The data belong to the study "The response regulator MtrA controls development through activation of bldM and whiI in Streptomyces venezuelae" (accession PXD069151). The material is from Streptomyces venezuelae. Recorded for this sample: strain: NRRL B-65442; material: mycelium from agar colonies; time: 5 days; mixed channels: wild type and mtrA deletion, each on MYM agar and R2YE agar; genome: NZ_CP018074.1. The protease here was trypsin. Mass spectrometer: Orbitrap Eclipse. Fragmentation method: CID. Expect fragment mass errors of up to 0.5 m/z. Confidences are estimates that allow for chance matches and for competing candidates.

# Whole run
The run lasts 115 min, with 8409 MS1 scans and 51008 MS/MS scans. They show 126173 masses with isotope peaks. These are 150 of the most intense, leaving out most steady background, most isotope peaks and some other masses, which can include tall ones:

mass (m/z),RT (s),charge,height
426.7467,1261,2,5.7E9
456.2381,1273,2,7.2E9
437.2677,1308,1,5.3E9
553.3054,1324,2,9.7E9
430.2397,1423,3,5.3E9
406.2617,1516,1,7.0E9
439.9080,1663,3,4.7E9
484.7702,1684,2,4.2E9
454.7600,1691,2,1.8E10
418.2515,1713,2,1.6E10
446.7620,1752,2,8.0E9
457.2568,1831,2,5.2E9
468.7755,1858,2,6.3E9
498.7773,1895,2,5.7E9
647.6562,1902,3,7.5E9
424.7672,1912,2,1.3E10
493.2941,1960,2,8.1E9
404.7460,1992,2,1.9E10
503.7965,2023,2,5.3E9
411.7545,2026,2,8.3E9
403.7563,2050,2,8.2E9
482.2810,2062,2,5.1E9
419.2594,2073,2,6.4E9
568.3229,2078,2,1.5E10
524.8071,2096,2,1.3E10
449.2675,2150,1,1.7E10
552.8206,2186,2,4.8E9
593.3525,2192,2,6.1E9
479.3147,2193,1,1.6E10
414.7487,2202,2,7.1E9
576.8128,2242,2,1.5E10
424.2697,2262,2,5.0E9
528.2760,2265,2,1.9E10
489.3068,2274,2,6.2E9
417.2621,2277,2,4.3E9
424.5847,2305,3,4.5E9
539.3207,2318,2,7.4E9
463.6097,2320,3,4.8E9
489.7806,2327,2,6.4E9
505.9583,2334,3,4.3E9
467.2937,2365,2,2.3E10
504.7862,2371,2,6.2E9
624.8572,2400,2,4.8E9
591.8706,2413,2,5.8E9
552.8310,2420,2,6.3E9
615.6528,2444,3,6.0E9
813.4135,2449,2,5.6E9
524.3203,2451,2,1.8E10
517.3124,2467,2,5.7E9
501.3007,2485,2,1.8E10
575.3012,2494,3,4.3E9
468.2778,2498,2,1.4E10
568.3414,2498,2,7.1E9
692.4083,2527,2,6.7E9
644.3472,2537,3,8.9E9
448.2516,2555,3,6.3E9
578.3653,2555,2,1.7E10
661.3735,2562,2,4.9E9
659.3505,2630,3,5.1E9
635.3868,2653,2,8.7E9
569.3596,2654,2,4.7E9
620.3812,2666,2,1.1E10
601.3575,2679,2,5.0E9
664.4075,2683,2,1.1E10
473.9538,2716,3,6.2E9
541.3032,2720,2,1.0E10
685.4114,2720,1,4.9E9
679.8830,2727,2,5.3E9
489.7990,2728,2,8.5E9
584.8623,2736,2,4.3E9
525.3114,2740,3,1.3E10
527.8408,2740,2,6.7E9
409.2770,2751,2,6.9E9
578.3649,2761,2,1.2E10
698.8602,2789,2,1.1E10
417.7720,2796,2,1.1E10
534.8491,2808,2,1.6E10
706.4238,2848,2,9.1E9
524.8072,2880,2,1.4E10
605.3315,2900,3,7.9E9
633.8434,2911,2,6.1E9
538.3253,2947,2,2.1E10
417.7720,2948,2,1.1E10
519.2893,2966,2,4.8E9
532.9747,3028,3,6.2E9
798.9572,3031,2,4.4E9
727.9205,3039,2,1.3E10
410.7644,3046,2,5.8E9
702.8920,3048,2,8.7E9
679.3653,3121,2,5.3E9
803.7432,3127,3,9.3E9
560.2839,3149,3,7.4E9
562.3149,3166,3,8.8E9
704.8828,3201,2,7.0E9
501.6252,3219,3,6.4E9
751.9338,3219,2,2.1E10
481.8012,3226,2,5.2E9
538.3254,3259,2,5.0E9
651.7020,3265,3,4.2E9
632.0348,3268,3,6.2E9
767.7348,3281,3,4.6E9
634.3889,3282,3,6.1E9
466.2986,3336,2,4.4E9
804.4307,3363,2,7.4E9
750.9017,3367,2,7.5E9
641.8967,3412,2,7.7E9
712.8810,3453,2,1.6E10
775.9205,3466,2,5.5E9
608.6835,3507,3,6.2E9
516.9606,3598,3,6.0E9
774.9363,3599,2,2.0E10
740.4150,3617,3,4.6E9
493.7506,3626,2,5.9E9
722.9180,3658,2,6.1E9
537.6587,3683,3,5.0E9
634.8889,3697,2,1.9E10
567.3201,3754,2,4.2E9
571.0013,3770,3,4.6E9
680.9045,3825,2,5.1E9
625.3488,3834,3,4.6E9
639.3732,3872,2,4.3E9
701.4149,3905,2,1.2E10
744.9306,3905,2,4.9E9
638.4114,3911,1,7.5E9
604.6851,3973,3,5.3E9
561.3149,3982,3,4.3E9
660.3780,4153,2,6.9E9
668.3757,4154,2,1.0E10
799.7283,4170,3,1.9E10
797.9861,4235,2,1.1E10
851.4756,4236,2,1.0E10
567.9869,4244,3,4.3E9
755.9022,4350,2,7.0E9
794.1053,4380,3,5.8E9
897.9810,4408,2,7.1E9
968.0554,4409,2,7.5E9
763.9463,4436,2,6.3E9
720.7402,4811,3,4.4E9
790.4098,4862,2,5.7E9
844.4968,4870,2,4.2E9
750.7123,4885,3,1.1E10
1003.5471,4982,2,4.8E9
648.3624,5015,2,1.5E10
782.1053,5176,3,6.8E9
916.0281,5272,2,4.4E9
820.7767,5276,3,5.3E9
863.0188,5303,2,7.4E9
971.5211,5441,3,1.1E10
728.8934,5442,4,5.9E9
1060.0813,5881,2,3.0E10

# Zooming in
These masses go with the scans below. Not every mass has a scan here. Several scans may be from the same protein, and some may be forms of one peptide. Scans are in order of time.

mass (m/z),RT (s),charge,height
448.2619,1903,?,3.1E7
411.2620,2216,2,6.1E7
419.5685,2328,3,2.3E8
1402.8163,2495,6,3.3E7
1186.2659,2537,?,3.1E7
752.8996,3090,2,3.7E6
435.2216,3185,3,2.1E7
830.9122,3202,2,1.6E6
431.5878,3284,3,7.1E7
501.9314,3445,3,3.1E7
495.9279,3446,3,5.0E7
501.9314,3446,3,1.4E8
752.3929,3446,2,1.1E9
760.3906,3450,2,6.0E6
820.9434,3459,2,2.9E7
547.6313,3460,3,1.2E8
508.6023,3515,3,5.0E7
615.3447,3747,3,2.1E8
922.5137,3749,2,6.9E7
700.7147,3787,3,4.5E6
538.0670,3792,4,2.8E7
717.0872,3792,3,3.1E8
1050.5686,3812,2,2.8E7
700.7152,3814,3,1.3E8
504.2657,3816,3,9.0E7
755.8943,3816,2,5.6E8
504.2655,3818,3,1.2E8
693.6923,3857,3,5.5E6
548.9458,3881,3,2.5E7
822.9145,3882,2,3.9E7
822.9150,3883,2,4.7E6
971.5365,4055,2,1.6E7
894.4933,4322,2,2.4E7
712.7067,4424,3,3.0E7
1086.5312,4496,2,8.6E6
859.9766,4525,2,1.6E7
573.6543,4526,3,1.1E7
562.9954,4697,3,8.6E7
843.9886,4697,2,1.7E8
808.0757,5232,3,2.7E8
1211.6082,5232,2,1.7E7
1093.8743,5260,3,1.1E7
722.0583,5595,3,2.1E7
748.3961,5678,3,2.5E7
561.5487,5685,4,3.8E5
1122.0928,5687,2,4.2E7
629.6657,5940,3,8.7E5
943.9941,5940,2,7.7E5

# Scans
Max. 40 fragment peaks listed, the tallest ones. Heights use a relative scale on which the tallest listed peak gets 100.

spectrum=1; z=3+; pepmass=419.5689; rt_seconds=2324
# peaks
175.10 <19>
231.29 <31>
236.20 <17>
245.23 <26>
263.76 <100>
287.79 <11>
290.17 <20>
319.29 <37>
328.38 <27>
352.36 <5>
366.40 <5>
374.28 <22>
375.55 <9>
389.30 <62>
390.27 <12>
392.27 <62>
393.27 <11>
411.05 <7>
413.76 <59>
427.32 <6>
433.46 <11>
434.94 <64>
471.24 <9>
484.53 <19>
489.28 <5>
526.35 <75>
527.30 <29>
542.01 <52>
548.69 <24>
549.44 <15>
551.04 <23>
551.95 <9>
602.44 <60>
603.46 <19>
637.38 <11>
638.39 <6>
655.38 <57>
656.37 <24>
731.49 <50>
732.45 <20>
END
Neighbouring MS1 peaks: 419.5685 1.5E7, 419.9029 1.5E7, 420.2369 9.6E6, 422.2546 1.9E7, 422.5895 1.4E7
Best match: [TMTpro]-SPIEHVDR (almost certain)
Fragment assignments:
  175.10 y1
  263.76 y4^2
  290.17 y2
  328.38 y5^2
  366.40 b4^2
  389.30 y3
  390.27 y3 M+1
  392.27 b1
  393.27 b1 M+1
  413.76 p-H2O^3
  433.46 y7^2
  434.94 b5^2
  484.53 b6^2
  489.28 b2
  526.35 y4
  527.30 y4 M+1
  542.01 b7^2
  602.44 b3
  603.46 b3 M+1
  637.38 y5-H2O
  655.38 y5
  656.37 y5 M+1
  731.49 b4
  732.45 b4 M+1

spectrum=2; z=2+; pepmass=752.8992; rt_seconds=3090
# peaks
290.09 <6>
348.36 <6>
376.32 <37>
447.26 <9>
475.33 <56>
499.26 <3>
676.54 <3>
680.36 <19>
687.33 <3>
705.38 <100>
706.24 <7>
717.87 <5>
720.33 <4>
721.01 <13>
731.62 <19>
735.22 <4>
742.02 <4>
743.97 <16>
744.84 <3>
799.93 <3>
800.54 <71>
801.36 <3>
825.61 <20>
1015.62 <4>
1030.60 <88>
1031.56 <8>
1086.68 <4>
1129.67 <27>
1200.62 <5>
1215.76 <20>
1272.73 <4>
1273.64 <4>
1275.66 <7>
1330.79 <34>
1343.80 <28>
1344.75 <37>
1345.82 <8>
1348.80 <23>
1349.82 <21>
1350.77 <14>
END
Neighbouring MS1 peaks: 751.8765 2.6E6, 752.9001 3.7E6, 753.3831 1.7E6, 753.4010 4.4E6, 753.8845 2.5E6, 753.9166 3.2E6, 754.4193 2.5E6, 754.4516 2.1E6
Best match: [TMTpro]-AVPLDGSAAEDR (almost certain)
Fragment assignments:
  290.09 y2
  348.36 a1
  376.32 b1
  447.26 a2
  475.33 b2
  687.33 y7-H2O
  705.38 y7
  706.24 y7 M+1
  743.97 p-H2O^2
  800.54 b5
  801.36 b5 M+1
  1015.62 b8
  1030.60 y10
  1031.56 y10 M+1
  1086.68 b9
  1129.67 y11
  1215.76 b10
  1330.79 b11

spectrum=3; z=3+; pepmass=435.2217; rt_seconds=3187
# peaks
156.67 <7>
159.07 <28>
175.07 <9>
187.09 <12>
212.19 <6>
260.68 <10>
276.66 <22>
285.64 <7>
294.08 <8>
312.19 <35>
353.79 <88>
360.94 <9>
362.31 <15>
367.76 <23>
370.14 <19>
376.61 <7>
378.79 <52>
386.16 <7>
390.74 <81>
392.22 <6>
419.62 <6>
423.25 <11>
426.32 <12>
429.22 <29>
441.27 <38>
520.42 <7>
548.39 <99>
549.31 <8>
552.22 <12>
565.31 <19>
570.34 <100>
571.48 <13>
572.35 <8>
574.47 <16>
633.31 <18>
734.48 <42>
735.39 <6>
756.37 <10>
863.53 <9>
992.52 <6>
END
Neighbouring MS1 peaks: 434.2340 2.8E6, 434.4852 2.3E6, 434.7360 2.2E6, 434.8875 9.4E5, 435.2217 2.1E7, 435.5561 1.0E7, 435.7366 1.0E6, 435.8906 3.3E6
Best match: [TMTpro]-GWWEEHR (almost certain)
Fragment assignments:
  156.67 y2^2
  159.07 Imm-W
  175.07 y1
  276.66 y4-H2O^2
  285.64 y4^2
  312.19 y2
  362.31 b1
  367.76 b3^2
  378.79 y5^2
  423.25 y3-H2O or b4-H2O^2
  441.27 y3
  520.42 a2
  548.39 b2
  549.31 b2 M+1
  565.31 b6^2
  570.34 y4
  571.48 y4 M+1
  734.48 b3
  735.39 b3 M+1
  756.37 y5
  863.53 b4
  992.52 b5

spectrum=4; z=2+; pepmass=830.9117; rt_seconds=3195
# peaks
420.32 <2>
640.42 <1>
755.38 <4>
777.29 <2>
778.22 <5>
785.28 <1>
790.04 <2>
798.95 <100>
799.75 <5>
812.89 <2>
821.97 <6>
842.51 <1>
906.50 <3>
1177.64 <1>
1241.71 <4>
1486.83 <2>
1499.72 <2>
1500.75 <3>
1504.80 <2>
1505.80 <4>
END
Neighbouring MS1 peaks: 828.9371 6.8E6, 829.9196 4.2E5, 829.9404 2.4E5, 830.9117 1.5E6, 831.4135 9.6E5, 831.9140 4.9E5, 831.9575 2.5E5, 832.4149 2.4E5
Best match: [TMTpro]-DGYDTEM[Oxidation]IAAVR (highly likely)
Fragment assignments:
  420.32 b1
  640.42 b3
  755.38 b4
  821.97 p-H2O^2
  906.50 y8
  1241.71 y11
  1486.83 b11

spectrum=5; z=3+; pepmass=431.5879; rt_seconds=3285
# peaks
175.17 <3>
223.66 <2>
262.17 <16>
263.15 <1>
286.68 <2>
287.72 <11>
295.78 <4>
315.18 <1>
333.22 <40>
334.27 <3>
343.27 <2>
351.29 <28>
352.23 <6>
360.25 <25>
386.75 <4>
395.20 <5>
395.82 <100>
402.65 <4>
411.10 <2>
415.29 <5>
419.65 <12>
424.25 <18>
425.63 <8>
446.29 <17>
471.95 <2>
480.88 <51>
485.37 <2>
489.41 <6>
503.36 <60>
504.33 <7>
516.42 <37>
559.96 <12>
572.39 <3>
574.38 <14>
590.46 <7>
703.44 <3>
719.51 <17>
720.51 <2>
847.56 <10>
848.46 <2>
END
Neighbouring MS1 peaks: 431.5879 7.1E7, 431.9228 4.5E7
Best match: [TMTpro]-ALTEAGLASR (almost certain)
Fragment assignments:
  175.17 y1
  223.66 y4^2
  262.17 y2
  287.72 y6^2
  295.78 b3^2
  333.22 y3
  360.25 b4^2
  386.75 b5-H2O^2
  395.82 b5^2
  402.65 y8^2
  415.29 b6-H2O^2
  424.25 b6^2
  425.63 p-H2O^3
  446.29 y4
  471.95 b7-H2O^2
  480.88 b7^2
  489.41 b2
  503.36 y5
  504.33 y5 M+1
  516.42 b8^2
  559.96 b9^2
  572.39 b3-H2O
  574.38 y6
  590.46 b3
  703.44 y7
  719.51 b4
  720.51 b4 M+1
  847.56 b6
  848.46 b6 M+1

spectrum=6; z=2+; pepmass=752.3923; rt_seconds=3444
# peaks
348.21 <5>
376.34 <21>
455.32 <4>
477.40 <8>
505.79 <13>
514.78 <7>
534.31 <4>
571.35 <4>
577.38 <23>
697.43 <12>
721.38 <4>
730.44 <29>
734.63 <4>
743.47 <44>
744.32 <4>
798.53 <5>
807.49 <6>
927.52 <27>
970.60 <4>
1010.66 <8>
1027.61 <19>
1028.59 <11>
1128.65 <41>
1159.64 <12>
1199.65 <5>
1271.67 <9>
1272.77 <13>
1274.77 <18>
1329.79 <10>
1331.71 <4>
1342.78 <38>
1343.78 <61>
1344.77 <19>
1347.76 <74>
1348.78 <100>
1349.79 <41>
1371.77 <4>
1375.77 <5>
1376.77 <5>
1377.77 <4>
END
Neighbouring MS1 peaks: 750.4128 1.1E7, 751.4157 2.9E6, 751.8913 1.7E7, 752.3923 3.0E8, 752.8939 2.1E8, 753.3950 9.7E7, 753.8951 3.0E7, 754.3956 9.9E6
Best match: [TMTpro]-ATGYTETMLGR (almost certain)
Fragment assignments:
  348.21 a1
  376.34 b1
  477.40 b2
  534.31 b3
  577.38 y5
  697.43 b4
  743.47 p-H2O^2
  798.53 b5
  807.49 y7
  927.52 b6
  970.60 y8
  1010.66 b7-H2O
  1027.61 y9
  1128.65 y10
  1159.64 b8
  1272.77 b9
  1329.79 b10

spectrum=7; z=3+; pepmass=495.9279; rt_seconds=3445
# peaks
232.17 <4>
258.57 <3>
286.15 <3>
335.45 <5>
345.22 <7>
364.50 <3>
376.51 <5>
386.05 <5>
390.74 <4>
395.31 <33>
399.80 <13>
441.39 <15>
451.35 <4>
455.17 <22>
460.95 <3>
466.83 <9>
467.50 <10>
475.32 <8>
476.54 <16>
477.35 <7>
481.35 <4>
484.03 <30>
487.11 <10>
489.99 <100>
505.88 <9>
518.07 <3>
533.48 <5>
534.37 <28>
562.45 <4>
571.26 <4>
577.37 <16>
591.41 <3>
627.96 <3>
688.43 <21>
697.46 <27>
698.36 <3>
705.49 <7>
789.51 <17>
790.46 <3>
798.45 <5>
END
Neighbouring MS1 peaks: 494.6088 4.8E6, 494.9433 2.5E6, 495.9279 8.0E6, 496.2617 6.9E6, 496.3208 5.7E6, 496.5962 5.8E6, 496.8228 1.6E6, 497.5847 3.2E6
Relative to scan 6, this peptide measures about 18.01 Da lighter. Recurring here: that scan's b3, b4, b5 and y5. Moved by the same mass: that scan's y7 to 789.51.
Best match: [TMTpro]-ATGYTE[Dehydrated]TMLGR (more likely than not); [TMTpro]-ATGYT[Dehydrated]ETMLGR (less likely)
Fragment assignments for the first candidate:
  232.17 y2
  390.74 b5-H2O^2
  395.31 y7^2
  399.80 b5^2
  455.17 b6^2
  489.99 p-H2O^3
  534.37 b3
  562.45 b8-H2O^2
  577.37 y5
  627.96 b9^2
  688.43 y6
  697.46 b4
  698.36 b4 M+1
  789.51 y7
  790.46 y7 M+1
  798.45 b5

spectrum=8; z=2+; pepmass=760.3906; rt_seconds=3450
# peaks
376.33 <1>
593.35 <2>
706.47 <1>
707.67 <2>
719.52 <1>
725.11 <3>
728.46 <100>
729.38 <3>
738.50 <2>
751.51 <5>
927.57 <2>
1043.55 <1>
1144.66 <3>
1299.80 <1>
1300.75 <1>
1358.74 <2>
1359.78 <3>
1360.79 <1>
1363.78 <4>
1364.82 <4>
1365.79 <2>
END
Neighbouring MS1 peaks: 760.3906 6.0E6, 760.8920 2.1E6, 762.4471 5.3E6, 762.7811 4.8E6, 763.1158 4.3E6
Against scan 6, this peptide measures about 16.00 Da heavier. Shared peaks include that scan's b1 and b6. Shifted by that mass: scan 6's y10 to 1144.66.
Best match: [TMTpro]-ATGYTETM[Oxidation]LGR (highly likely)
Fragment assignments:
  376.33 b1
  751.51 p-H2O^2
  927.57 b6
  1144.66 y10

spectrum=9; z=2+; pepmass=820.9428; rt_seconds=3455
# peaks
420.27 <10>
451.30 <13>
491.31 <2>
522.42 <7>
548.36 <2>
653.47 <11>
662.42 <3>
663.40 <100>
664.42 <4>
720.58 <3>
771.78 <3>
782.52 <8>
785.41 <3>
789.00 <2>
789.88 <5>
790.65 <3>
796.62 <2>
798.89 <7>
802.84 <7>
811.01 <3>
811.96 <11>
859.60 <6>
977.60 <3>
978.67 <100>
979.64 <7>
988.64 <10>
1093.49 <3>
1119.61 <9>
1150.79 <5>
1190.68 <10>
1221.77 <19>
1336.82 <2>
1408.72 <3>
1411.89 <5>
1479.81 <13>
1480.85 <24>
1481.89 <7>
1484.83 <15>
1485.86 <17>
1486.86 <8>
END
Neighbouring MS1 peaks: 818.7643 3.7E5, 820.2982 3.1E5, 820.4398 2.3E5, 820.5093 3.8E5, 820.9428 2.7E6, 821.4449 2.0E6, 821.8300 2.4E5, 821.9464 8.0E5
Best match: [TMTpro]-DAGDPVEMAK[TMTpro] (almost certain)
Fragment assignments:
  420.27 b1
  451.30 y1
  491.31 b2
  522.42 y2
  548.36 b3
  653.47 y3
  663.40 b4
  664.42 b4 M+1
  782.52 y4
  811.96 p-H2O^2
  859.60 b6
  978.67 y6
  979.64 y6 M+1
  988.64 b7
  1119.61 b8
  1150.79 y8
  1190.68 b9
  1221.77 y9

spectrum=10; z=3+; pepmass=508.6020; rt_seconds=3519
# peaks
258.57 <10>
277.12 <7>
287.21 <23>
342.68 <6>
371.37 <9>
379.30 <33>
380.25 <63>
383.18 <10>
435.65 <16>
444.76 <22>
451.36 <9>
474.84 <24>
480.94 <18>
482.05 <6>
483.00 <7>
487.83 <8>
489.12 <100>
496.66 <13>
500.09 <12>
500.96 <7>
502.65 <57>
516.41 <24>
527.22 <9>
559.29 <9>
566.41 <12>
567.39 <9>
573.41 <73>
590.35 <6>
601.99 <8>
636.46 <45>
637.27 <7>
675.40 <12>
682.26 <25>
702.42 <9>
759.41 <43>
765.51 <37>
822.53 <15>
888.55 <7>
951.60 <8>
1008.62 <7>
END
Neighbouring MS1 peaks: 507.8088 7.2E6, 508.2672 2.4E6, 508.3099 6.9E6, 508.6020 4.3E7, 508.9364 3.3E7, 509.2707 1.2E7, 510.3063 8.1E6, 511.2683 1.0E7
Best match: [TMTpro]-LAFEGEGHGFR (almost certain)
Fragment assignments:
  287.21 y5^2
  342.68 y6-H2O^2
  371.37 y7-H2O^2
  379.30 y3
  380.25 y7^2
  444.76 y8^2
  502.65 p-H2O^3
  516.41 y4
  573.41 y5 or b8^2
  601.99 b9^2
  636.46 b3
  637.27 b3 M+1
  675.40 b10^2
  702.42 y6
  759.41 y7
  765.51 b4
  822.53 b5
  888.55 y8
  951.60 b6
  1008.62 b7

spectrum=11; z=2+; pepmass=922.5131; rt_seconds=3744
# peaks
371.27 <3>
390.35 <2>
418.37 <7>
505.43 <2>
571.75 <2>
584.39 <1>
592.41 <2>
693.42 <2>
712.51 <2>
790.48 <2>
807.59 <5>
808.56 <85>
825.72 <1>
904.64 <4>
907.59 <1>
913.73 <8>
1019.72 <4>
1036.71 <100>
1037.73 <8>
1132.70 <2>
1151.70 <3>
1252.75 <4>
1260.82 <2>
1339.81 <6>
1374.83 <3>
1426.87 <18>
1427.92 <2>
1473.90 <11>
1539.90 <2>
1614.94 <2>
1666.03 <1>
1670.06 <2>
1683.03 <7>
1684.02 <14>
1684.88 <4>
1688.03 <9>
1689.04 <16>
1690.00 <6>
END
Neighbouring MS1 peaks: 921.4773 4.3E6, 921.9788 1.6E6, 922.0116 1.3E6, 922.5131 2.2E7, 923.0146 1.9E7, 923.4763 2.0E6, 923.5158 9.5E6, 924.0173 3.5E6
Best match: [TMTpro]-LSSTDPNLQNVPVR (almost certain)
Fragment assignments:
  371.27 y3
  390.35 a1
  418.37 b1
  505.43 b2
  584.39 y5
  592.41 b3
  693.42 b4
  712.51 y6
  790.48 b5-H2O
  807.59 y7-H2O
  808.56 b5
  913.73 p-H2O^2
  1036.71 y9
  1037.73 y9 M+1
  1132.70 b8
  1151.70 y10
  1252.75 y11
  1260.82 b9
  1339.81 y12
  1374.83 b10
  1426.87 y13
  1427.92 y13 M+1
  1473.90 b11
  1670.06 b13

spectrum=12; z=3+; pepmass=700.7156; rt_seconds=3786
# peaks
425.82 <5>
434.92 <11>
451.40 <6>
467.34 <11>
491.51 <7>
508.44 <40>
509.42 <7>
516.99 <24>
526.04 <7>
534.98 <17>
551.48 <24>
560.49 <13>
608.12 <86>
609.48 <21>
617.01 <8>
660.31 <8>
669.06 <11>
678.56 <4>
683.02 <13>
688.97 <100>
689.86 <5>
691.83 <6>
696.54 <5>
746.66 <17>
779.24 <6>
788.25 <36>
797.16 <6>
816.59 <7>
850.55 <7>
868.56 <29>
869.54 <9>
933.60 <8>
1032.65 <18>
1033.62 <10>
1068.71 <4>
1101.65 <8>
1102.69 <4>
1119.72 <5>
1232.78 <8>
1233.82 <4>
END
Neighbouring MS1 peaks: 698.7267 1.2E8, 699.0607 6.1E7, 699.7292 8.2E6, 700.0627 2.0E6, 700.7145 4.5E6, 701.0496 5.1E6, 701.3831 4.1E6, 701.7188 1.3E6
Best match: [TMTpro]-VEEGDVVSIDGSTGK[TMTpro] (almost certain)
Fragment assignments:
  434.92 y6^2
  451.40 y1
  467.34 b6^2
  508.44 y2
  509.42 y2 M+1
  516.99 b7^2
  526.04 y8-H2O^2
  534.98 y8^2
  551.48 b8-H2O^2
  560.49 b8^2
  608.12 b9-H2O^2
  609.48 y3
  617.01 b9^2
  678.56 y4-H2O
  696.54 y4
  746.66 b12^2
  788.25 b13-H2O^2
  797.16 b13^2
  850.55 y6-H2O
  868.56 y6
  869.54 y6 M+1
  933.60 b6
  1032.65 b7
  1033.62 b7 M+1
  1068.71 y8
  1101.65 b8-H2O
  1102.69 b8-H2O M+1
  1119.72 b8
  1232.78 b9
  1233.82 b9 M+1

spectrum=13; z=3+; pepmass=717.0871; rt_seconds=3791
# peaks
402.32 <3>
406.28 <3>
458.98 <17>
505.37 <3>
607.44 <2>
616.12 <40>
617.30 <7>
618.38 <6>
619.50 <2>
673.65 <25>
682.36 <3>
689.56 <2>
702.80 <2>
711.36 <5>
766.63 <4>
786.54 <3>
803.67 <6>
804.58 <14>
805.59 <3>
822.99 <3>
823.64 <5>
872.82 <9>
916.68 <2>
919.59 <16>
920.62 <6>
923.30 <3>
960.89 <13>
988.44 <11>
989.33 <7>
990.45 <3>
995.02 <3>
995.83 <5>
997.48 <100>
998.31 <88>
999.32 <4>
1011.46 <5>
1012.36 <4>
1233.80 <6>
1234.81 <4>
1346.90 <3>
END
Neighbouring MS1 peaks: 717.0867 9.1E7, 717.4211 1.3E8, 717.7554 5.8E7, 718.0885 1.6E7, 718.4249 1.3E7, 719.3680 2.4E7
Best match: [TMTpro]-TVIADDANELPVK[TMTpro]R (almost certain)
Fragment assignments:
  402.32 y4^2
  406.28 b1
  458.98 y5^2
  505.37 b2
  607.44 y2
  616.12 y8^2
  673.65 y9^2
  766.63 y11^2
  803.67 y4
  804.58 b5
  805.59 b5 M+1
  822.99 y12^2
  872.82 y13^2
  916.68 y5
  919.59 b6
  920.62 b6 M+1
  988.44 b13^2
  1233.80 b9
  1234.81 b9 M+1
  1346.90 b10

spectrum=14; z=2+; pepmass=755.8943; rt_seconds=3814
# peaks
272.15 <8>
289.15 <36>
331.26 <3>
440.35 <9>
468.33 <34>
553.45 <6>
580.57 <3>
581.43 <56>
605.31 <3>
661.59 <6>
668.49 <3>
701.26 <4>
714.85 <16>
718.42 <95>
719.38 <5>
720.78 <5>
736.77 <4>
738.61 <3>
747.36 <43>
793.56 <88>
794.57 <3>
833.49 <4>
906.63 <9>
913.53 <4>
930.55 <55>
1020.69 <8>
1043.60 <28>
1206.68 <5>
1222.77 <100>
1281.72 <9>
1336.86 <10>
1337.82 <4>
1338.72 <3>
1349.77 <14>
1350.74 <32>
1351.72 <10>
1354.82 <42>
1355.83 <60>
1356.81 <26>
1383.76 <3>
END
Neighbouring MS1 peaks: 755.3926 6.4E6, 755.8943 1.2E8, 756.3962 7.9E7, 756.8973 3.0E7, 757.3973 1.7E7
Best match: [TMTpro]-YLPDLNSDNR (almost certain)
Fragment assignments:
  272.15 y2-NH3
  289.15 y2
  440.35 a1
  468.33 b1
  553.45 a2
  581.43 b2
  605.31 y5
  718.42 y6
  719.38 y6 M+1
  747.36 p-H2O^2
  793.56 b4
  794.57 b4 M+1
  833.49 y7
  906.63 b5
  913.53 y8-NH3
  930.55 y8
  1020.69 b6
  1043.60 y9
  1222.77 b8
  1336.86 b9
  1337.82 b9 M+1

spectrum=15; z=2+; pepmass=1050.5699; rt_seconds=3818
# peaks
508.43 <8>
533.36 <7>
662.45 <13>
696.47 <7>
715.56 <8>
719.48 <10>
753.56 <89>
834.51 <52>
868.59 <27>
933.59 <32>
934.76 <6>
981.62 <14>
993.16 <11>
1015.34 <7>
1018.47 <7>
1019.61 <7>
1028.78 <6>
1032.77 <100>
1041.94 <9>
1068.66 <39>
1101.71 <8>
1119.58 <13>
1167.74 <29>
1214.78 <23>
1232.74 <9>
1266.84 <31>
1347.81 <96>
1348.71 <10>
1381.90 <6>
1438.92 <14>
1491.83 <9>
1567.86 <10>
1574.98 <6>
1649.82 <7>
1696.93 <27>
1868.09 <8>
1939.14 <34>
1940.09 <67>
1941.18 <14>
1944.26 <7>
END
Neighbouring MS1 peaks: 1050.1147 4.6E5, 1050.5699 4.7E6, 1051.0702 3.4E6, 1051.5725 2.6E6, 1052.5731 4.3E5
Same neutral mass as scan 12, at another charge. The peaks in common include scan 12's b6, b7, b8, b9, y2, y4, y6 and y8.
Best match: [TMTpro]-VEEGDVVSIDGSTGK[TMTpro] (almost certain)
Fragment assignments:
  508.43 y2
  533.36 b2
  662.45 b3
  696.47 y4
  719.48 b4
  753.56 y5
  834.51 b5
  868.59 y6
  933.59 b6
  934.76 b6 M+1
  981.62 y7
  1032.77 b7
  1041.94 p-H2O^2
  1068.66 y8
  1101.71 b8-H2O
  1119.58 b8
  1167.74 y9
  1214.78 b9-H2O
  1232.74 b9
  1266.84 y10
  1347.81 b10
  1348.71 b10 M+1
  1381.90 y11
  1438.92 y12
  1491.83 b12
  1567.86 y13
  1574.98 b13-H2O
  1649.82 b14
  1696.93 y14

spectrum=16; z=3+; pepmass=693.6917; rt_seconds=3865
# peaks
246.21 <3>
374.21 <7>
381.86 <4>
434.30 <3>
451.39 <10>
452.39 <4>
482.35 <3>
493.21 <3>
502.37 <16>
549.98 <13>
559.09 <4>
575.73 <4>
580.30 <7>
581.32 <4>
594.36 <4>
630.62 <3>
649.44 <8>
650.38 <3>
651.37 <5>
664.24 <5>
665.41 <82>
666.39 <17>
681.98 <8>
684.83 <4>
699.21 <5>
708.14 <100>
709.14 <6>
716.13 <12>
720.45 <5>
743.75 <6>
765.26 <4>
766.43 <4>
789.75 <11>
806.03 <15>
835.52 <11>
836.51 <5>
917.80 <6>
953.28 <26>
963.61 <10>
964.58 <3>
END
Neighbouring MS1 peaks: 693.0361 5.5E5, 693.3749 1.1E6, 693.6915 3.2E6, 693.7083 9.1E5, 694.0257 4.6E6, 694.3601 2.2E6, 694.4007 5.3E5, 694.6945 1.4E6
Best match: [TMTpro]-M[Oxidation]AAAPPGSLQDAFQQAR (almost certain)
Fragment assignments:
  246.21 y2
  374.21 y3
  482.35 y8^2
  502.37 y4
  549.98 b9-H2O^2
  559.09 b9^2
  594.36 b3
  649.44 y5
  665.41 b4
  666.39 b4 M+1
  708.14 y13^2
  716.13 b12^2
  720.45 y6
  789.75 b13^2
  835.52 y7
  836.51 y7 M+1
  953.28 b16^2
  963.61 y8
  964.58 y8 M+1

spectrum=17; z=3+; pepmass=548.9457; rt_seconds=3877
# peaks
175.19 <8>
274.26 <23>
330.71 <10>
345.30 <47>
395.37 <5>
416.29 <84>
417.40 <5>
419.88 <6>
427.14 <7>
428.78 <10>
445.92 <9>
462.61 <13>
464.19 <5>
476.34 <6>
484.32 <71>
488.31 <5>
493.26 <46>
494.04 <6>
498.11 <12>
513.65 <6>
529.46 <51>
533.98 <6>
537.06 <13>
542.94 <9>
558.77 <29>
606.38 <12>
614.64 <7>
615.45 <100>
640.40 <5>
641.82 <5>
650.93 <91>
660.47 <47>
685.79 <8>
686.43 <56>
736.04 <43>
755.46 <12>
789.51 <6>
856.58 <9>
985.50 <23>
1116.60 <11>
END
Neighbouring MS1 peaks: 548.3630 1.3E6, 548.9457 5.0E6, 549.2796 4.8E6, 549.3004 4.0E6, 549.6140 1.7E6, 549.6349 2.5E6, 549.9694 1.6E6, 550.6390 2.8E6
Best match: [TMTpro]-DGYDTEMIAAVR (almost certain)
Fragment assignments:
  175.19 y1
  274.26 y2
  330.71 y6^2
  345.30 y3
  395.37 y7^2
  416.29 y4
  417.40 y4 M+1
  428.78 b5^2
  445.92 y8^2
  484.32 b6-H2O^2
  493.26 b6^2
  529.46 y5
  542.94 p-H2O^3
  558.77 b7^2
  606.38 b8-H2O^2
  615.45 b8^2
  640.40 b3
  641.82 b9-H2O^2
  650.93 b9^2
  660.47 y6
  686.43 b10^2
  736.04 b11^2
  755.46 b4
  789.51 y7
  856.58 b5
  985.50 b6
  1116.60 b7

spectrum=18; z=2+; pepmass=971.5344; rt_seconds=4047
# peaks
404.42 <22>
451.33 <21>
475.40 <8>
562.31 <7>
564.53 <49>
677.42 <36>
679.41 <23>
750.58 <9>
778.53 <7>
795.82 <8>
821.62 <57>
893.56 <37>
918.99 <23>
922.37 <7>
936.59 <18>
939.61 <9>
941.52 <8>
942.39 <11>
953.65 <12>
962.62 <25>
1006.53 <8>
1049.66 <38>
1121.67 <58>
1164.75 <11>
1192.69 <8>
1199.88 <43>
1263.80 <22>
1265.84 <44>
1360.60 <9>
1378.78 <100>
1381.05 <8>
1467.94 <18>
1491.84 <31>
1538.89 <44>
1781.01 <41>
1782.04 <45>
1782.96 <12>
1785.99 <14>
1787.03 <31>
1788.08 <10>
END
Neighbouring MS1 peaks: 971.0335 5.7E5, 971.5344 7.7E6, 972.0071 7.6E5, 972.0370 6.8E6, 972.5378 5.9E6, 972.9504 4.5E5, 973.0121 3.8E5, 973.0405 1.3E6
Best match: [TMTpro]-VASDTDLDAADLK[TMTpro] (almost certain)
Fragment assignments:
  404.42 b1
  451.33 y1
  475.40 b2
  562.31 b3
  564.53 y2
  677.42 b4
  679.41 y3
  750.58 y4
  778.53 b5
  821.62 y5
  893.56 b6
  936.59 y6
  962.62 p-H2O^2
  1006.53 b7
  1049.66 y7
  1121.67 b8
  1164.75 y8
  1192.69 b9
  1263.80 b10
  1265.84 y9
  1378.78 b11
  1467.94 y11
  1491.84 b12
  1538.89 y12

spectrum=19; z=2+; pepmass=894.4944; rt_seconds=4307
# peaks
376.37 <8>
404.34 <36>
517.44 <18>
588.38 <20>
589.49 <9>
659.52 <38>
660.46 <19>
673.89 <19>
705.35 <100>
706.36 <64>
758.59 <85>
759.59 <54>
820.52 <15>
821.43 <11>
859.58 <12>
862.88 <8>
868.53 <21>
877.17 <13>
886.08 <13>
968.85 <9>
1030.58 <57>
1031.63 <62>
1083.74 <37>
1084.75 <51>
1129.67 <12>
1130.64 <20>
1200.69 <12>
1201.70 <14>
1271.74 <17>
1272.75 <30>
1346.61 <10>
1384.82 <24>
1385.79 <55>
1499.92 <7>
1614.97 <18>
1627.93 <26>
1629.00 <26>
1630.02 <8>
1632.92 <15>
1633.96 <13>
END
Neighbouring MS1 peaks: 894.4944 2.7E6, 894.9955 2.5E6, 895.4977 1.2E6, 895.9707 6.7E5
Best match: [TMTpro]-VIAAVPLDGTAADDR (about even); [TMTpro]-VLAAVPLDGSAAEDR (less likely)
Fragment assignments for the first candidate:
  376.37 a1
  404.34 b1
  517.44 b2
  588.38 b3
  589.49 b3 M+1
  659.52 b4
  660.46 b4 M+1
  705.35 y7
  758.59 b5
  759.59 b5 M+1
  820.52 y8
  968.85 b7
  1030.58 y10
  1083.74 b8
  1129.67 y11
  1200.69 y12
  1271.74 y13
  1384.82 y14

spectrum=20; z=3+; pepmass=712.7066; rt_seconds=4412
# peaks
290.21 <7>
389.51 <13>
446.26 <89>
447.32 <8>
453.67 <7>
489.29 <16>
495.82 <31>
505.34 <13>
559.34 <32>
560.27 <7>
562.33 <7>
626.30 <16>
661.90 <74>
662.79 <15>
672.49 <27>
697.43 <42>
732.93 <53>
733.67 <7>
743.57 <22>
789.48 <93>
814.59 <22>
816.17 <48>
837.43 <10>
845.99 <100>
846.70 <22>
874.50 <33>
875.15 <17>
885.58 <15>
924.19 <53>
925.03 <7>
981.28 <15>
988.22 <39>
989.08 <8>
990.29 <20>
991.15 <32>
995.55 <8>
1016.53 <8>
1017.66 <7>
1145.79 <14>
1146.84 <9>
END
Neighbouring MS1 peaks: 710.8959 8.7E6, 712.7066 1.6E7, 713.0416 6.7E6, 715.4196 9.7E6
Best match: [TMTpro]-EQSGMSAQQAAALLGVDR (almost certain)
Fragment assignments:
  290.21 y2
  446.26 y4
  447.32 y4 M+1
  559.34 y5
  560.27 y5 M+1
  562.33 b2
  626.30 b9^2
  661.90 b10^2
  672.49 y6
  697.43 b11^2
  732.93 b12^2
  743.57 y7
  789.48 b13^2
  814.59 y8
  837.43 b5
  845.99 b14^2
  874.50 b15^2
  885.58 y9
  924.19 b16^2
  995.55 b7

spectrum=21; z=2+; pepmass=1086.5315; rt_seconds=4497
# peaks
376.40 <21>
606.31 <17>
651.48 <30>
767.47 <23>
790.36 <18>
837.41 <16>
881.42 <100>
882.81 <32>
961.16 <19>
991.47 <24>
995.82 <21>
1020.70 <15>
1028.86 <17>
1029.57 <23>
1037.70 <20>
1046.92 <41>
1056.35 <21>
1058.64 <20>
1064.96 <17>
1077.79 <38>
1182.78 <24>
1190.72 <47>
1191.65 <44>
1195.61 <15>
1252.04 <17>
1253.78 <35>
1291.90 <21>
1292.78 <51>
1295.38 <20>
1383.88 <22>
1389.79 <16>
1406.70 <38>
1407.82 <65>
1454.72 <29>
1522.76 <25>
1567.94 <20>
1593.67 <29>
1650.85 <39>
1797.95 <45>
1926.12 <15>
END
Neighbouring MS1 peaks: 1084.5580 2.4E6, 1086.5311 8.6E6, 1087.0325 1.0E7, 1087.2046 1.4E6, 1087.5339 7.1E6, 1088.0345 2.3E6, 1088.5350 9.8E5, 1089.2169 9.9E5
Best match: [TMTpro]-AFGADDTAEAEALMTQAR (almost certain)
Fragment assignments:
  376.40 b1
  606.31 y5
  651.48 b4
  790.36 y7
  881.42 b6
  1077.79 p-H2O^2
  1182.78 b9
  1190.72 y11
  1191.65 y11 M+1
  1253.78 b10
  1291.90 y12
  1389.79 y13-NH3
  1406.70 y13

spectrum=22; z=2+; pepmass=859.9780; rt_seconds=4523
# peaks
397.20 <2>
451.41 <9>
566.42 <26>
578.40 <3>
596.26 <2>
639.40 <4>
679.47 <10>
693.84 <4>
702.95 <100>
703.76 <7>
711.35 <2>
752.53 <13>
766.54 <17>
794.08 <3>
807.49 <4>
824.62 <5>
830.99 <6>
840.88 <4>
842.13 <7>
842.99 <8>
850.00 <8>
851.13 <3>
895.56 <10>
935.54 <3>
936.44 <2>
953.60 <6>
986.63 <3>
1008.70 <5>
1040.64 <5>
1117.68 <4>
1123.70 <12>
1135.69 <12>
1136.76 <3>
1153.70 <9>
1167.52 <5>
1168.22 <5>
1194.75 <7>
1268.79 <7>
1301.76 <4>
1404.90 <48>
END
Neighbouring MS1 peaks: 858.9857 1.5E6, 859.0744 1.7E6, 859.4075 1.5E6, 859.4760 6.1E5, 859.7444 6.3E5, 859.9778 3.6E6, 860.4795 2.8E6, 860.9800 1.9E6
Best match: NTVPLADLESIDK[TMTpro] (almost certain)
Fragment assignments:
  451.41 y1
  566.42 y2
  578.40 b6-H2O
  679.47 y3
  702.95 y10^2
  711.35 b7
  752.53 y11^2
  766.54 y4
  794.08 y12-H2O^2
  807.49 b8-NH3
  824.62 b8
  895.56 y5
  935.54 b9-H2O
  936.44 b9-H2O M+1
  953.60 b9
  1008.70 y6
  1040.64 b10
  1123.70 y7
  1135.69 b11-H2O
  1153.70 b11
  1194.75 y8
  1268.79 b12
  1404.90 y10

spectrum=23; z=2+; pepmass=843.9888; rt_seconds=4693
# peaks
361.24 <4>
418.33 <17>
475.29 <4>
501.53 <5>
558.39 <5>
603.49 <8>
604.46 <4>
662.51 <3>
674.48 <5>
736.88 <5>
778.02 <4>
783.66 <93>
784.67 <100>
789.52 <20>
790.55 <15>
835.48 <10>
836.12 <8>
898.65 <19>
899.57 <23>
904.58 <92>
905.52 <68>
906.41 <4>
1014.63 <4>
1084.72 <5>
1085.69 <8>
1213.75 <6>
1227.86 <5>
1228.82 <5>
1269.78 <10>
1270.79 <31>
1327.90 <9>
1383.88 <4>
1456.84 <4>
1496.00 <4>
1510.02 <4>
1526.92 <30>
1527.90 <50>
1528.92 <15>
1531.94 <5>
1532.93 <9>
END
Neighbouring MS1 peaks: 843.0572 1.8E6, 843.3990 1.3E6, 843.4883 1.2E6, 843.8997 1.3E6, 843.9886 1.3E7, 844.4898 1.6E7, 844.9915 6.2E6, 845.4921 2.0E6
Best match: [TMTpro]-LGQADDPLLVSVR (almost certain)
Fragment assignments:
  361.24 y3
  418.33 b1
  475.29 b2
  603.49 b3
  604.46 b3 M+1
  674.48 b4
  783.66 y7
  789.52 b5
  898.65 y8
  904.58 b6
  905.52 b6 M+1
  1084.72 y10
  1227.86 b9
  1269.78 y12
  1496.00 b12-NH3

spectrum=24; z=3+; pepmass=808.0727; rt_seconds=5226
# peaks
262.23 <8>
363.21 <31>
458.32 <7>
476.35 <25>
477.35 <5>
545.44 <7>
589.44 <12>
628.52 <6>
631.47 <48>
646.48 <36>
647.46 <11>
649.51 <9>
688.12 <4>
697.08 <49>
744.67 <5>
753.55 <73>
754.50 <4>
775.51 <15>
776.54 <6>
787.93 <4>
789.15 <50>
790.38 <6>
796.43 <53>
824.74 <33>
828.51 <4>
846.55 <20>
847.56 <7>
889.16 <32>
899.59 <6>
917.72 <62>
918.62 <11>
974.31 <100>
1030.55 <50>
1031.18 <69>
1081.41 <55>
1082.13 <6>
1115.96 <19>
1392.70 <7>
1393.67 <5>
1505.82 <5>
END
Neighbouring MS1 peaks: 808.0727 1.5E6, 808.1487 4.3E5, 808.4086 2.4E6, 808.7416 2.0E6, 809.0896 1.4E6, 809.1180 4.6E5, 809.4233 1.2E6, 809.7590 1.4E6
Best match: [TMTpro]-ETNPDDLDGMIAAEGILTSR (almost certain)
Fragment assignments:
  262.23 y2
  363.21 y3
  458.32 y4-H2O
  476.35 y4
  477.35 y4 M+1
  545.44 b7^2
  589.44 y5
  628.52 y6-H2O
  631.47 b3-H2O or b9^2
  646.48 y6
  647.46 y6 M+1
  649.51 b3
  688.12 b10-H2O^2
  697.08 b10^2
  744.67 b11-H2O^2
  753.55 b11^2
  775.51 y7
  776.54 y7 M+1
  789.15 b12^2
  824.74 b13^2
  828.51 y8-H2O
  846.55 y8
  847.56 y8 M+1
  889.16 b14^2
  899.59 y9-H2O
  917.72 b15^2 or y9
  974.31 b16^2
  1030.55 b17^2 or y10
  1081.41 b18^2
  1115.96 b19-H2O^2
  1392.70 b10
  1393.67 b10 M+1
  1505.82 b11

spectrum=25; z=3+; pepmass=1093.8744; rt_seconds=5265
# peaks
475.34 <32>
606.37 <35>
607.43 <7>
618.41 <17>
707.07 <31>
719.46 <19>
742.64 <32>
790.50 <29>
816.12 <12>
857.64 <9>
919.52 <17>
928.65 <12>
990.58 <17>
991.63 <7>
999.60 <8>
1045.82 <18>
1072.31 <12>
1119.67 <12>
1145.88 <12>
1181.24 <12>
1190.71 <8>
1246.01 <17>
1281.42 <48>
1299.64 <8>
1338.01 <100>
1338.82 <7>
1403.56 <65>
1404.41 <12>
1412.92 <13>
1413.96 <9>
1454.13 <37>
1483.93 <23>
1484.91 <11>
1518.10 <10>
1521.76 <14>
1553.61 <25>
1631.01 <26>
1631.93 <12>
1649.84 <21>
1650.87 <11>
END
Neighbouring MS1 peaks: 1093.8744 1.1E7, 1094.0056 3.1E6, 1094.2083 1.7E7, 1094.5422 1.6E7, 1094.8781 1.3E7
Relative to scan 21, this peptide measures about 1107.55 Da heavier. The peaks in common include scan 21's y5, y7 and y11. Shifted by that mass: that scan's b1 to 1483.93 (b13 here).
Best match: [TMTpro]-ELAPAAAADGQLAFGADDTAEAEALMTQAR (almost certain)
Fragment assignments:
  475.34 y4
  606.37 y5
  607.43 y5 M+1
  618.41 b3
  707.07 b12^2
  719.46 y6
  742.64 b13^2
  790.50 y7
  816.12 b14^2
  857.64 b6
  919.52 y8
  928.65 b7
  990.58 y9
  991.63 y9 M+1
  999.60 b8
  1045.82 b19^2
  1072.31 b20-H2O^2
  1119.67 y10
  1145.88 b21^2
  1181.24 b22^2
  1190.71 y11
  1246.01 b23^2
  1281.42 b24^2
  1299.64 b11
  1338.01 b25^2
  1403.56 b26^2
  1412.92 b12
  1413.96 b12 M+1
  1454.13 b27^2
  1483.93 b13
  1484.91 b13 M+1
  1518.10 b28^2
  1521.76 y14
  1553.61 b29^2
  1631.01 b14
  1631.93 b14 M+1
  1649.84 y16
  1650.87 y16 M+1

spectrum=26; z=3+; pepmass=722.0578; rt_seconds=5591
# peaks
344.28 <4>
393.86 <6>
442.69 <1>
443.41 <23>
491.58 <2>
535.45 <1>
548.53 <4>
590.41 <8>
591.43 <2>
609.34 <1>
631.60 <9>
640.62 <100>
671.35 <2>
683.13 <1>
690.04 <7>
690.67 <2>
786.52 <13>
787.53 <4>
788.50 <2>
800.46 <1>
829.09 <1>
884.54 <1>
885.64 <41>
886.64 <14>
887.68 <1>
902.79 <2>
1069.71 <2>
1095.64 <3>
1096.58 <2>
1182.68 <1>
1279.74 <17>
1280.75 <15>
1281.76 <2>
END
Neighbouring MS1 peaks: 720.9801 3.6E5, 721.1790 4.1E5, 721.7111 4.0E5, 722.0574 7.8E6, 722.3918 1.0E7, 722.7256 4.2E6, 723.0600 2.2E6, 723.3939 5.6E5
Best match: [TMTpro]-GEVPVVPSPVVEYFEGR (almost certain)
Fragment assignments:
  393.86 b5^2
  443.41 b6^2
  548.53 y9^2
  590.41 b3
  591.43 b3 M+1
  631.60 y11-H2O^2
  640.62 y11^2
  671.35 y5
  690.04 y12^2
  786.52 b5
  787.53 b5 M+1
  800.46 y6
  885.64 b6
  886.64 b6 M+1
  1069.71 b8
  1095.64 y9
  1096.58 y9 M+1
  1182.68 y10
  1279.74 y11
  1280.75 y11 M+1

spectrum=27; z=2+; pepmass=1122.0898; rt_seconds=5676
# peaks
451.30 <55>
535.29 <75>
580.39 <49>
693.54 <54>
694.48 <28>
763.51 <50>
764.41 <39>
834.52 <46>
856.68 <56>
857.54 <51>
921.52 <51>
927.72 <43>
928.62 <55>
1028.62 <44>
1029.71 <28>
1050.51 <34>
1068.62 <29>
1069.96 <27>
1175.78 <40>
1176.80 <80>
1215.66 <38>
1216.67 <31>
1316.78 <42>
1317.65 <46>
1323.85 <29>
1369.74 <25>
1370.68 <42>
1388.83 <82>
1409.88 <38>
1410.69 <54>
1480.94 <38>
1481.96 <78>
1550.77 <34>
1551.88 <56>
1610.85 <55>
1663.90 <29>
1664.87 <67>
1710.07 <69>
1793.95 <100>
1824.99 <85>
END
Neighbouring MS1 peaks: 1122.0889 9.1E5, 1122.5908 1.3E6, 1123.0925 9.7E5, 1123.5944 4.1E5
Best match: [TMTpro]-DDVEASFFTAYLEK[TMTpro] (almost certain)
Fragment assignments:
  451.30 y1
  535.29 b2
  580.39 y2
  693.54 y3
  694.48 y3 M+1
  763.51 b4
  834.52 b5
  856.68 y4
  921.52 b6
  927.72 y5
  1028.62 y6
  1029.71 y6 M+1
  1068.62 b7
  1175.78 y7
  1215.66 b8
  1216.67 b8 M+1
  1316.78 b9
  1369.74 b10-H2O
  1409.88 y9
  1480.94 y10
  1550.77 b11
  1663.90 b12

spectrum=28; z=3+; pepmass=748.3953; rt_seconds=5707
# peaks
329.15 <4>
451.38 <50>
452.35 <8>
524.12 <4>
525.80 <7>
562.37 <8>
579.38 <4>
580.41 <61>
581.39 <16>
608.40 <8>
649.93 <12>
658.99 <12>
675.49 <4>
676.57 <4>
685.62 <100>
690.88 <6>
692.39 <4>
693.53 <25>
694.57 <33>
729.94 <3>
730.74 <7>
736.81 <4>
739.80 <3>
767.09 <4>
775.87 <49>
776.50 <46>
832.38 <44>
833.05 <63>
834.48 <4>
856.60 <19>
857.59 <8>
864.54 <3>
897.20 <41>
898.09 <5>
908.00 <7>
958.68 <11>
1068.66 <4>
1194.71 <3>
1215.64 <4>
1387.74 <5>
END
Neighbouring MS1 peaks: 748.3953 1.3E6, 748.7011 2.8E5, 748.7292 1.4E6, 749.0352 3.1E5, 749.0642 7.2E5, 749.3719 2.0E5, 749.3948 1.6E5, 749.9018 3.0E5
Same neutral mass as scan 27, at another charge. The peaks in common include scan 27's b5, b7, b8, y1, y2, y3 and y4.
Best match: [TMTpro]-DDVEASFFTAYLEK[TMTpro] (almost certain)
Fragment assignments:
  451.38 y1
  452.35 y1 M+1
  525.80 b7-H2O^2
  562.37 y2-H2O
  579.38 y7-H2O^2
  580.41 y2
  581.39 y2 M+1
  608.40 b8^2
  649.93 b9-H2O^2
  658.99 b9^2
  675.49 y3-H2O
  676.57 y3-NH3
  685.62 b10-H2O^2
  693.53 y3
  694.57 b10^2
  767.09 b11-H2O^2
  775.87 b11^2
  832.38 b12^2
  834.48 b5
  856.60 y4
  857.59 y4 M+1
  897.20 b13^2
  1068.66 b7
  1215.64 b8
  1387.74 b10

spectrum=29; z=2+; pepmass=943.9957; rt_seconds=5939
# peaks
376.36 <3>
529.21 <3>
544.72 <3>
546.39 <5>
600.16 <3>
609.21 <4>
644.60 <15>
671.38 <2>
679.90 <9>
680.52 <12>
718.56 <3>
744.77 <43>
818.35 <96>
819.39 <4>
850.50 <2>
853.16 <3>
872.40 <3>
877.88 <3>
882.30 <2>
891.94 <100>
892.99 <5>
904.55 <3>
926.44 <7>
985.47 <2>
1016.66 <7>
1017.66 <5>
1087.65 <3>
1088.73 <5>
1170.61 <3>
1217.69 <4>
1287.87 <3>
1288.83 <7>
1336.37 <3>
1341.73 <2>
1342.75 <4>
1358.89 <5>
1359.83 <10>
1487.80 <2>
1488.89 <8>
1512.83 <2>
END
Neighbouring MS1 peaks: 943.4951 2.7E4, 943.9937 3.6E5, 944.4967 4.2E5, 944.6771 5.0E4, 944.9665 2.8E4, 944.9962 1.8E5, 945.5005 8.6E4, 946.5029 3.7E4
Best match: [TMTpro]-AAVTAGQIAEAAEFFS (highly likely)
Fragment assignments:
  376.36 b1
  529.21 y4
  546.39 b3
  600.16 y5
  671.38 y6
  718.56 b5
  1016.66 b8
  1017.66 b8 M+1
  1087.65 b9
  1287.87 b11
  1358.89 b12
  1487.80 b13

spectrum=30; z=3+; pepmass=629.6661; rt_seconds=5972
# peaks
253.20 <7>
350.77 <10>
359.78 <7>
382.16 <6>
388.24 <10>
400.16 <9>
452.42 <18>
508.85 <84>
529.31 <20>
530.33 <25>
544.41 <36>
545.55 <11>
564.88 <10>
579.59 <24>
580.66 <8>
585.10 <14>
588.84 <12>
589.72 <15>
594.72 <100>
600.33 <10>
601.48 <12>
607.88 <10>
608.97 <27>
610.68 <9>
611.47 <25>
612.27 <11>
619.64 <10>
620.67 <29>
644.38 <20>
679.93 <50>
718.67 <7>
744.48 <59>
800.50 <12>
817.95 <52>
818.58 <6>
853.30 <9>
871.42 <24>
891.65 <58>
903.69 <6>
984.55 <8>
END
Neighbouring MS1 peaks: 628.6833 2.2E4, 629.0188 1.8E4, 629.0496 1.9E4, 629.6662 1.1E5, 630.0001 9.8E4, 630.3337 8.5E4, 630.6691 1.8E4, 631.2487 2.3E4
Same neutral mass as scan 29, in a different charge state. Recurring here: scan 29's b5, y4 and y5.
Best match: [TMTpro]-AAVTAGQIAEAAEFFS (highly likely)
Fragment assignments:
  253.20 y2
  359.78 b5^2
  382.16 y3-H2O
  400.16 y3
  508.85 b8^2
  529.31 y4
  544.41 b9^2
  600.33 y5
  608.97 b10^2
  644.38 b11^2
  679.93 b12^2
  718.67 b5
  744.48 b13^2
  800.50 y7
  817.95 b14^2
  871.42 y8
  891.65 b15^2
  903.69 b7
  984.55 y9

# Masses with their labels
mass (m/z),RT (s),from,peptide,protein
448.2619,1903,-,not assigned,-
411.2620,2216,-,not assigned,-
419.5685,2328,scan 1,[TMTpro]-SPIEHVDR,Acyl-peptide hydrolase (A0A5P2AL53)
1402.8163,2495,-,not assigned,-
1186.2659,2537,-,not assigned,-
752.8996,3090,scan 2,[TMTpro]-AVPLDGSAAEDR,Acyl-peptide hydrolase (A0A5P2AL53)
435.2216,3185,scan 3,[TMTpro]-GWWEEHR,Transcriptional regulator (A0A5P2AKY3)
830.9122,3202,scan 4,[TMTpro]-DGYDTEM[Oxidation]IAAVR,hisF
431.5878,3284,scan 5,[TMTpro]-ALTEAGLASR,polA
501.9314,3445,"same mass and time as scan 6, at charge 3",[TMTpro]-ATGYTETMLGR,polA
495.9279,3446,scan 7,[TMTpro]-ATGYTE[Dehydrated]TMLGR (site uncertain),polA
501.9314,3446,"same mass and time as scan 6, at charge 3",[TMTpro]-ATGYTETMLGR,polA
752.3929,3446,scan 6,[TMTpro]-ATGYTETMLGR,polA
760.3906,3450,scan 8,[TMTpro]-ATGYTETM[Oxidation]LGR,polA
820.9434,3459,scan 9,[TMTpro]-DAGDPVEMAK[TMTpro],hisF
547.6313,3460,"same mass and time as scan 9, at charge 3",[TMTpro]-DAGDPVEMAK[TMTpro],hisF
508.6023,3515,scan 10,[TMTpro]-LAFEGEGHGFR,Acyl-peptide hydrolase (A0A5P2AL53)
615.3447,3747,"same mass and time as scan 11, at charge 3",[TMTpro]-LSSTDPNLQNVPVR,polA
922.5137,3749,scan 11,[TMTpro]-LSSTDPNLQNVPVR,polA
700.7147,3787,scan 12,[TMTpro]-VEEGDVVSIDGSTGK[TMTpro],"Pyruvate, phosphate dikinase (A0A5P2AVK7)"
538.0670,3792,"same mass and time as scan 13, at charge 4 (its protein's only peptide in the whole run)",[TMTpro]-TVIADDANELPVK[TMTpro]R,Secreted glycosyl hydrolase (A0A5P2BU18) (rests on one peptide)
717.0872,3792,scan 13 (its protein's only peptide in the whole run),[TMTpro]-TVIADDANELPVK[TMTpro]R,Secreted glycosyl hydrolase (A0A5P2BU18) (rests on one peptide)
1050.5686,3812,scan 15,[TMTpro]-VEEGDVVSIDGSTGK[TMTpro],"Pyruvate, phosphate dikinase (A0A5P2AVK7)"
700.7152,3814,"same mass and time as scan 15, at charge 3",[TMTpro]-VEEGDVVSIDGSTGK[TMTpro],"Pyruvate, phosphate dikinase (A0A5P2AVK7)"
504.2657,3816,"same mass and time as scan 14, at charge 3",[TMTpro]-YLPDLNSDNR,polA
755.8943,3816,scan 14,[TMTpro]-YLPDLNSDNR,polA
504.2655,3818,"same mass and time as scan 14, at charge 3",[TMTpro]-YLPDLNSDNR,polA
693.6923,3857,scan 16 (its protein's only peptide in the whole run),[TMTpro]-M[Oxidation]AAAPPGSLQDAFQQAR,FxsA family protein (A0A5P2B2F7) (rests on one peptide)
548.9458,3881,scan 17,[TMTpro]-DGYDTEMIAAVR,hisF
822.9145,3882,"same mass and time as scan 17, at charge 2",[TMTpro]-DGYDTEMIAAVR,hisF
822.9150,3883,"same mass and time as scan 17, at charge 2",[TMTpro]-DGYDTEMIAAVR,hisF
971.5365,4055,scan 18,[TMTpro]-VASDTDLDAADLK[TMTpro],"Pyruvate, phosphate dikinase (A0A5P2AVK7)"
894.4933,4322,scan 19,[TMTpro]-VIAAVPLDGTAADDR (uncertain),-
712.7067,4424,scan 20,[TMTpro]-EQSGMSAQQAAALLGVDR,Transcriptional regulator (A0A5P2AKY3)
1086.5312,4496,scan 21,[TMTpro]-AFGADDTAEAEALMTQAR,polA
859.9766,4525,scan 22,NTVPLADLESIDK[TMTpro],"Pyruvate, phosphate dikinase (A0A5P2AVK7)"
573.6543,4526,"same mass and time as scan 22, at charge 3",NTVPLADLESIDK[TMTpro],"Pyruvate, phosphate dikinase (A0A5P2AVK7)"
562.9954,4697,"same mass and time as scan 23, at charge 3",[TMTpro]-LGQADDPLLVSVR,"Pyruvate, phosphate dikinase (A0A5P2AVK7)"
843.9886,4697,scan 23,[TMTpro]-LGQADDPLLVSVR,"Pyruvate, phosphate dikinase (A0A5P2AVK7)"
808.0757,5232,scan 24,[TMTpro]-ETNPDDLDGMIAAEGILTSR,"Pyruvate, phosphate dikinase (A0A5P2AVK7)"
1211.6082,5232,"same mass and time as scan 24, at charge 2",[TMTpro]-ETNPDDLDGMIAAEGILTSR,"Pyruvate, phosphate dikinase (A0A5P2AVK7)"
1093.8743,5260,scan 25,[TMTpro]-ELAPAAAADGQLAFGADDTAEAEALMTQAR,polA
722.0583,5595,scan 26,[TMTpro]-GEVPVVPSPVVEYFEGR,"Pyruvate, phosphate dikinase (A0A5P2AVK7)"
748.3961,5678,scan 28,[TMTpro]-DDVEASFFTAYLEK[TMTpro],"Pyruvate, phosphate dikinase (A0A5P2AVK7)"
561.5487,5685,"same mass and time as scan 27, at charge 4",[TMTpro]-DDVEASFFTAYLEK[TMTpro],"Pyruvate, phosphate dikinase (A0A5P2AVK7)"
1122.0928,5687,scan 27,[TMTpro]-DDVEASFFTAYLEK[TMTpro],"Pyruvate, phosphate dikinase (A0A5P2AVK7)"
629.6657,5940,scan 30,[TMTpro]-AAVTAGQIAEAAEFFS,"Pyruvate, phosphate dikinase (A0A5P2AVK7)"
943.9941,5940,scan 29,[TMTpro]-AAVTAGQIAEAAEFFS,"Pyruvate, phosphate dikinase (A0A5P2AVK7)"

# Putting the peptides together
- Scans 1, 2 and 10: 3 peptides of Acyl-peptide hydrolase (DEJ46_07455, A0A5P2AL53). These scans cover residues 172-183, 584-591 and 629-639 of its 673 residues.
- Scans 3 and 20: 2 peptides of Transcriptional regulator (DEJ46_06980, A0A5P2AKY3). These scans cover residues 23-40 and 86-92 of its 283 residues.
- Scans 4, 9 and 17: 2 peptides of Imidazole glycerol phosphate synthase subunit HisF (hisF, A0A5P2AYB3). These scans cover residues 29-38 and 182-193 of its 251 residues.
- Scans 5, 6, 7, 8, 11, 14, 21 and 25: 6 peptides of DNA polymerase I (polA, A0A5P2AXP1). These scans cover residues 452-481, 645-658, 788-798, 801-810 and 843-852 of its 906 residues.
- Scans 12, 15, 18, 22, 23, 24, 26, 27, 28, 29 and 30: 8 peptides of Pyruvate, phosphate dikinase (DEJ46_27030, A0A5P2AVK7). These scans cover residues 84-96, 169-181, 290-302, 431-450, 492-506, 510-526, 772-787 and 803-816 of its 903 residues.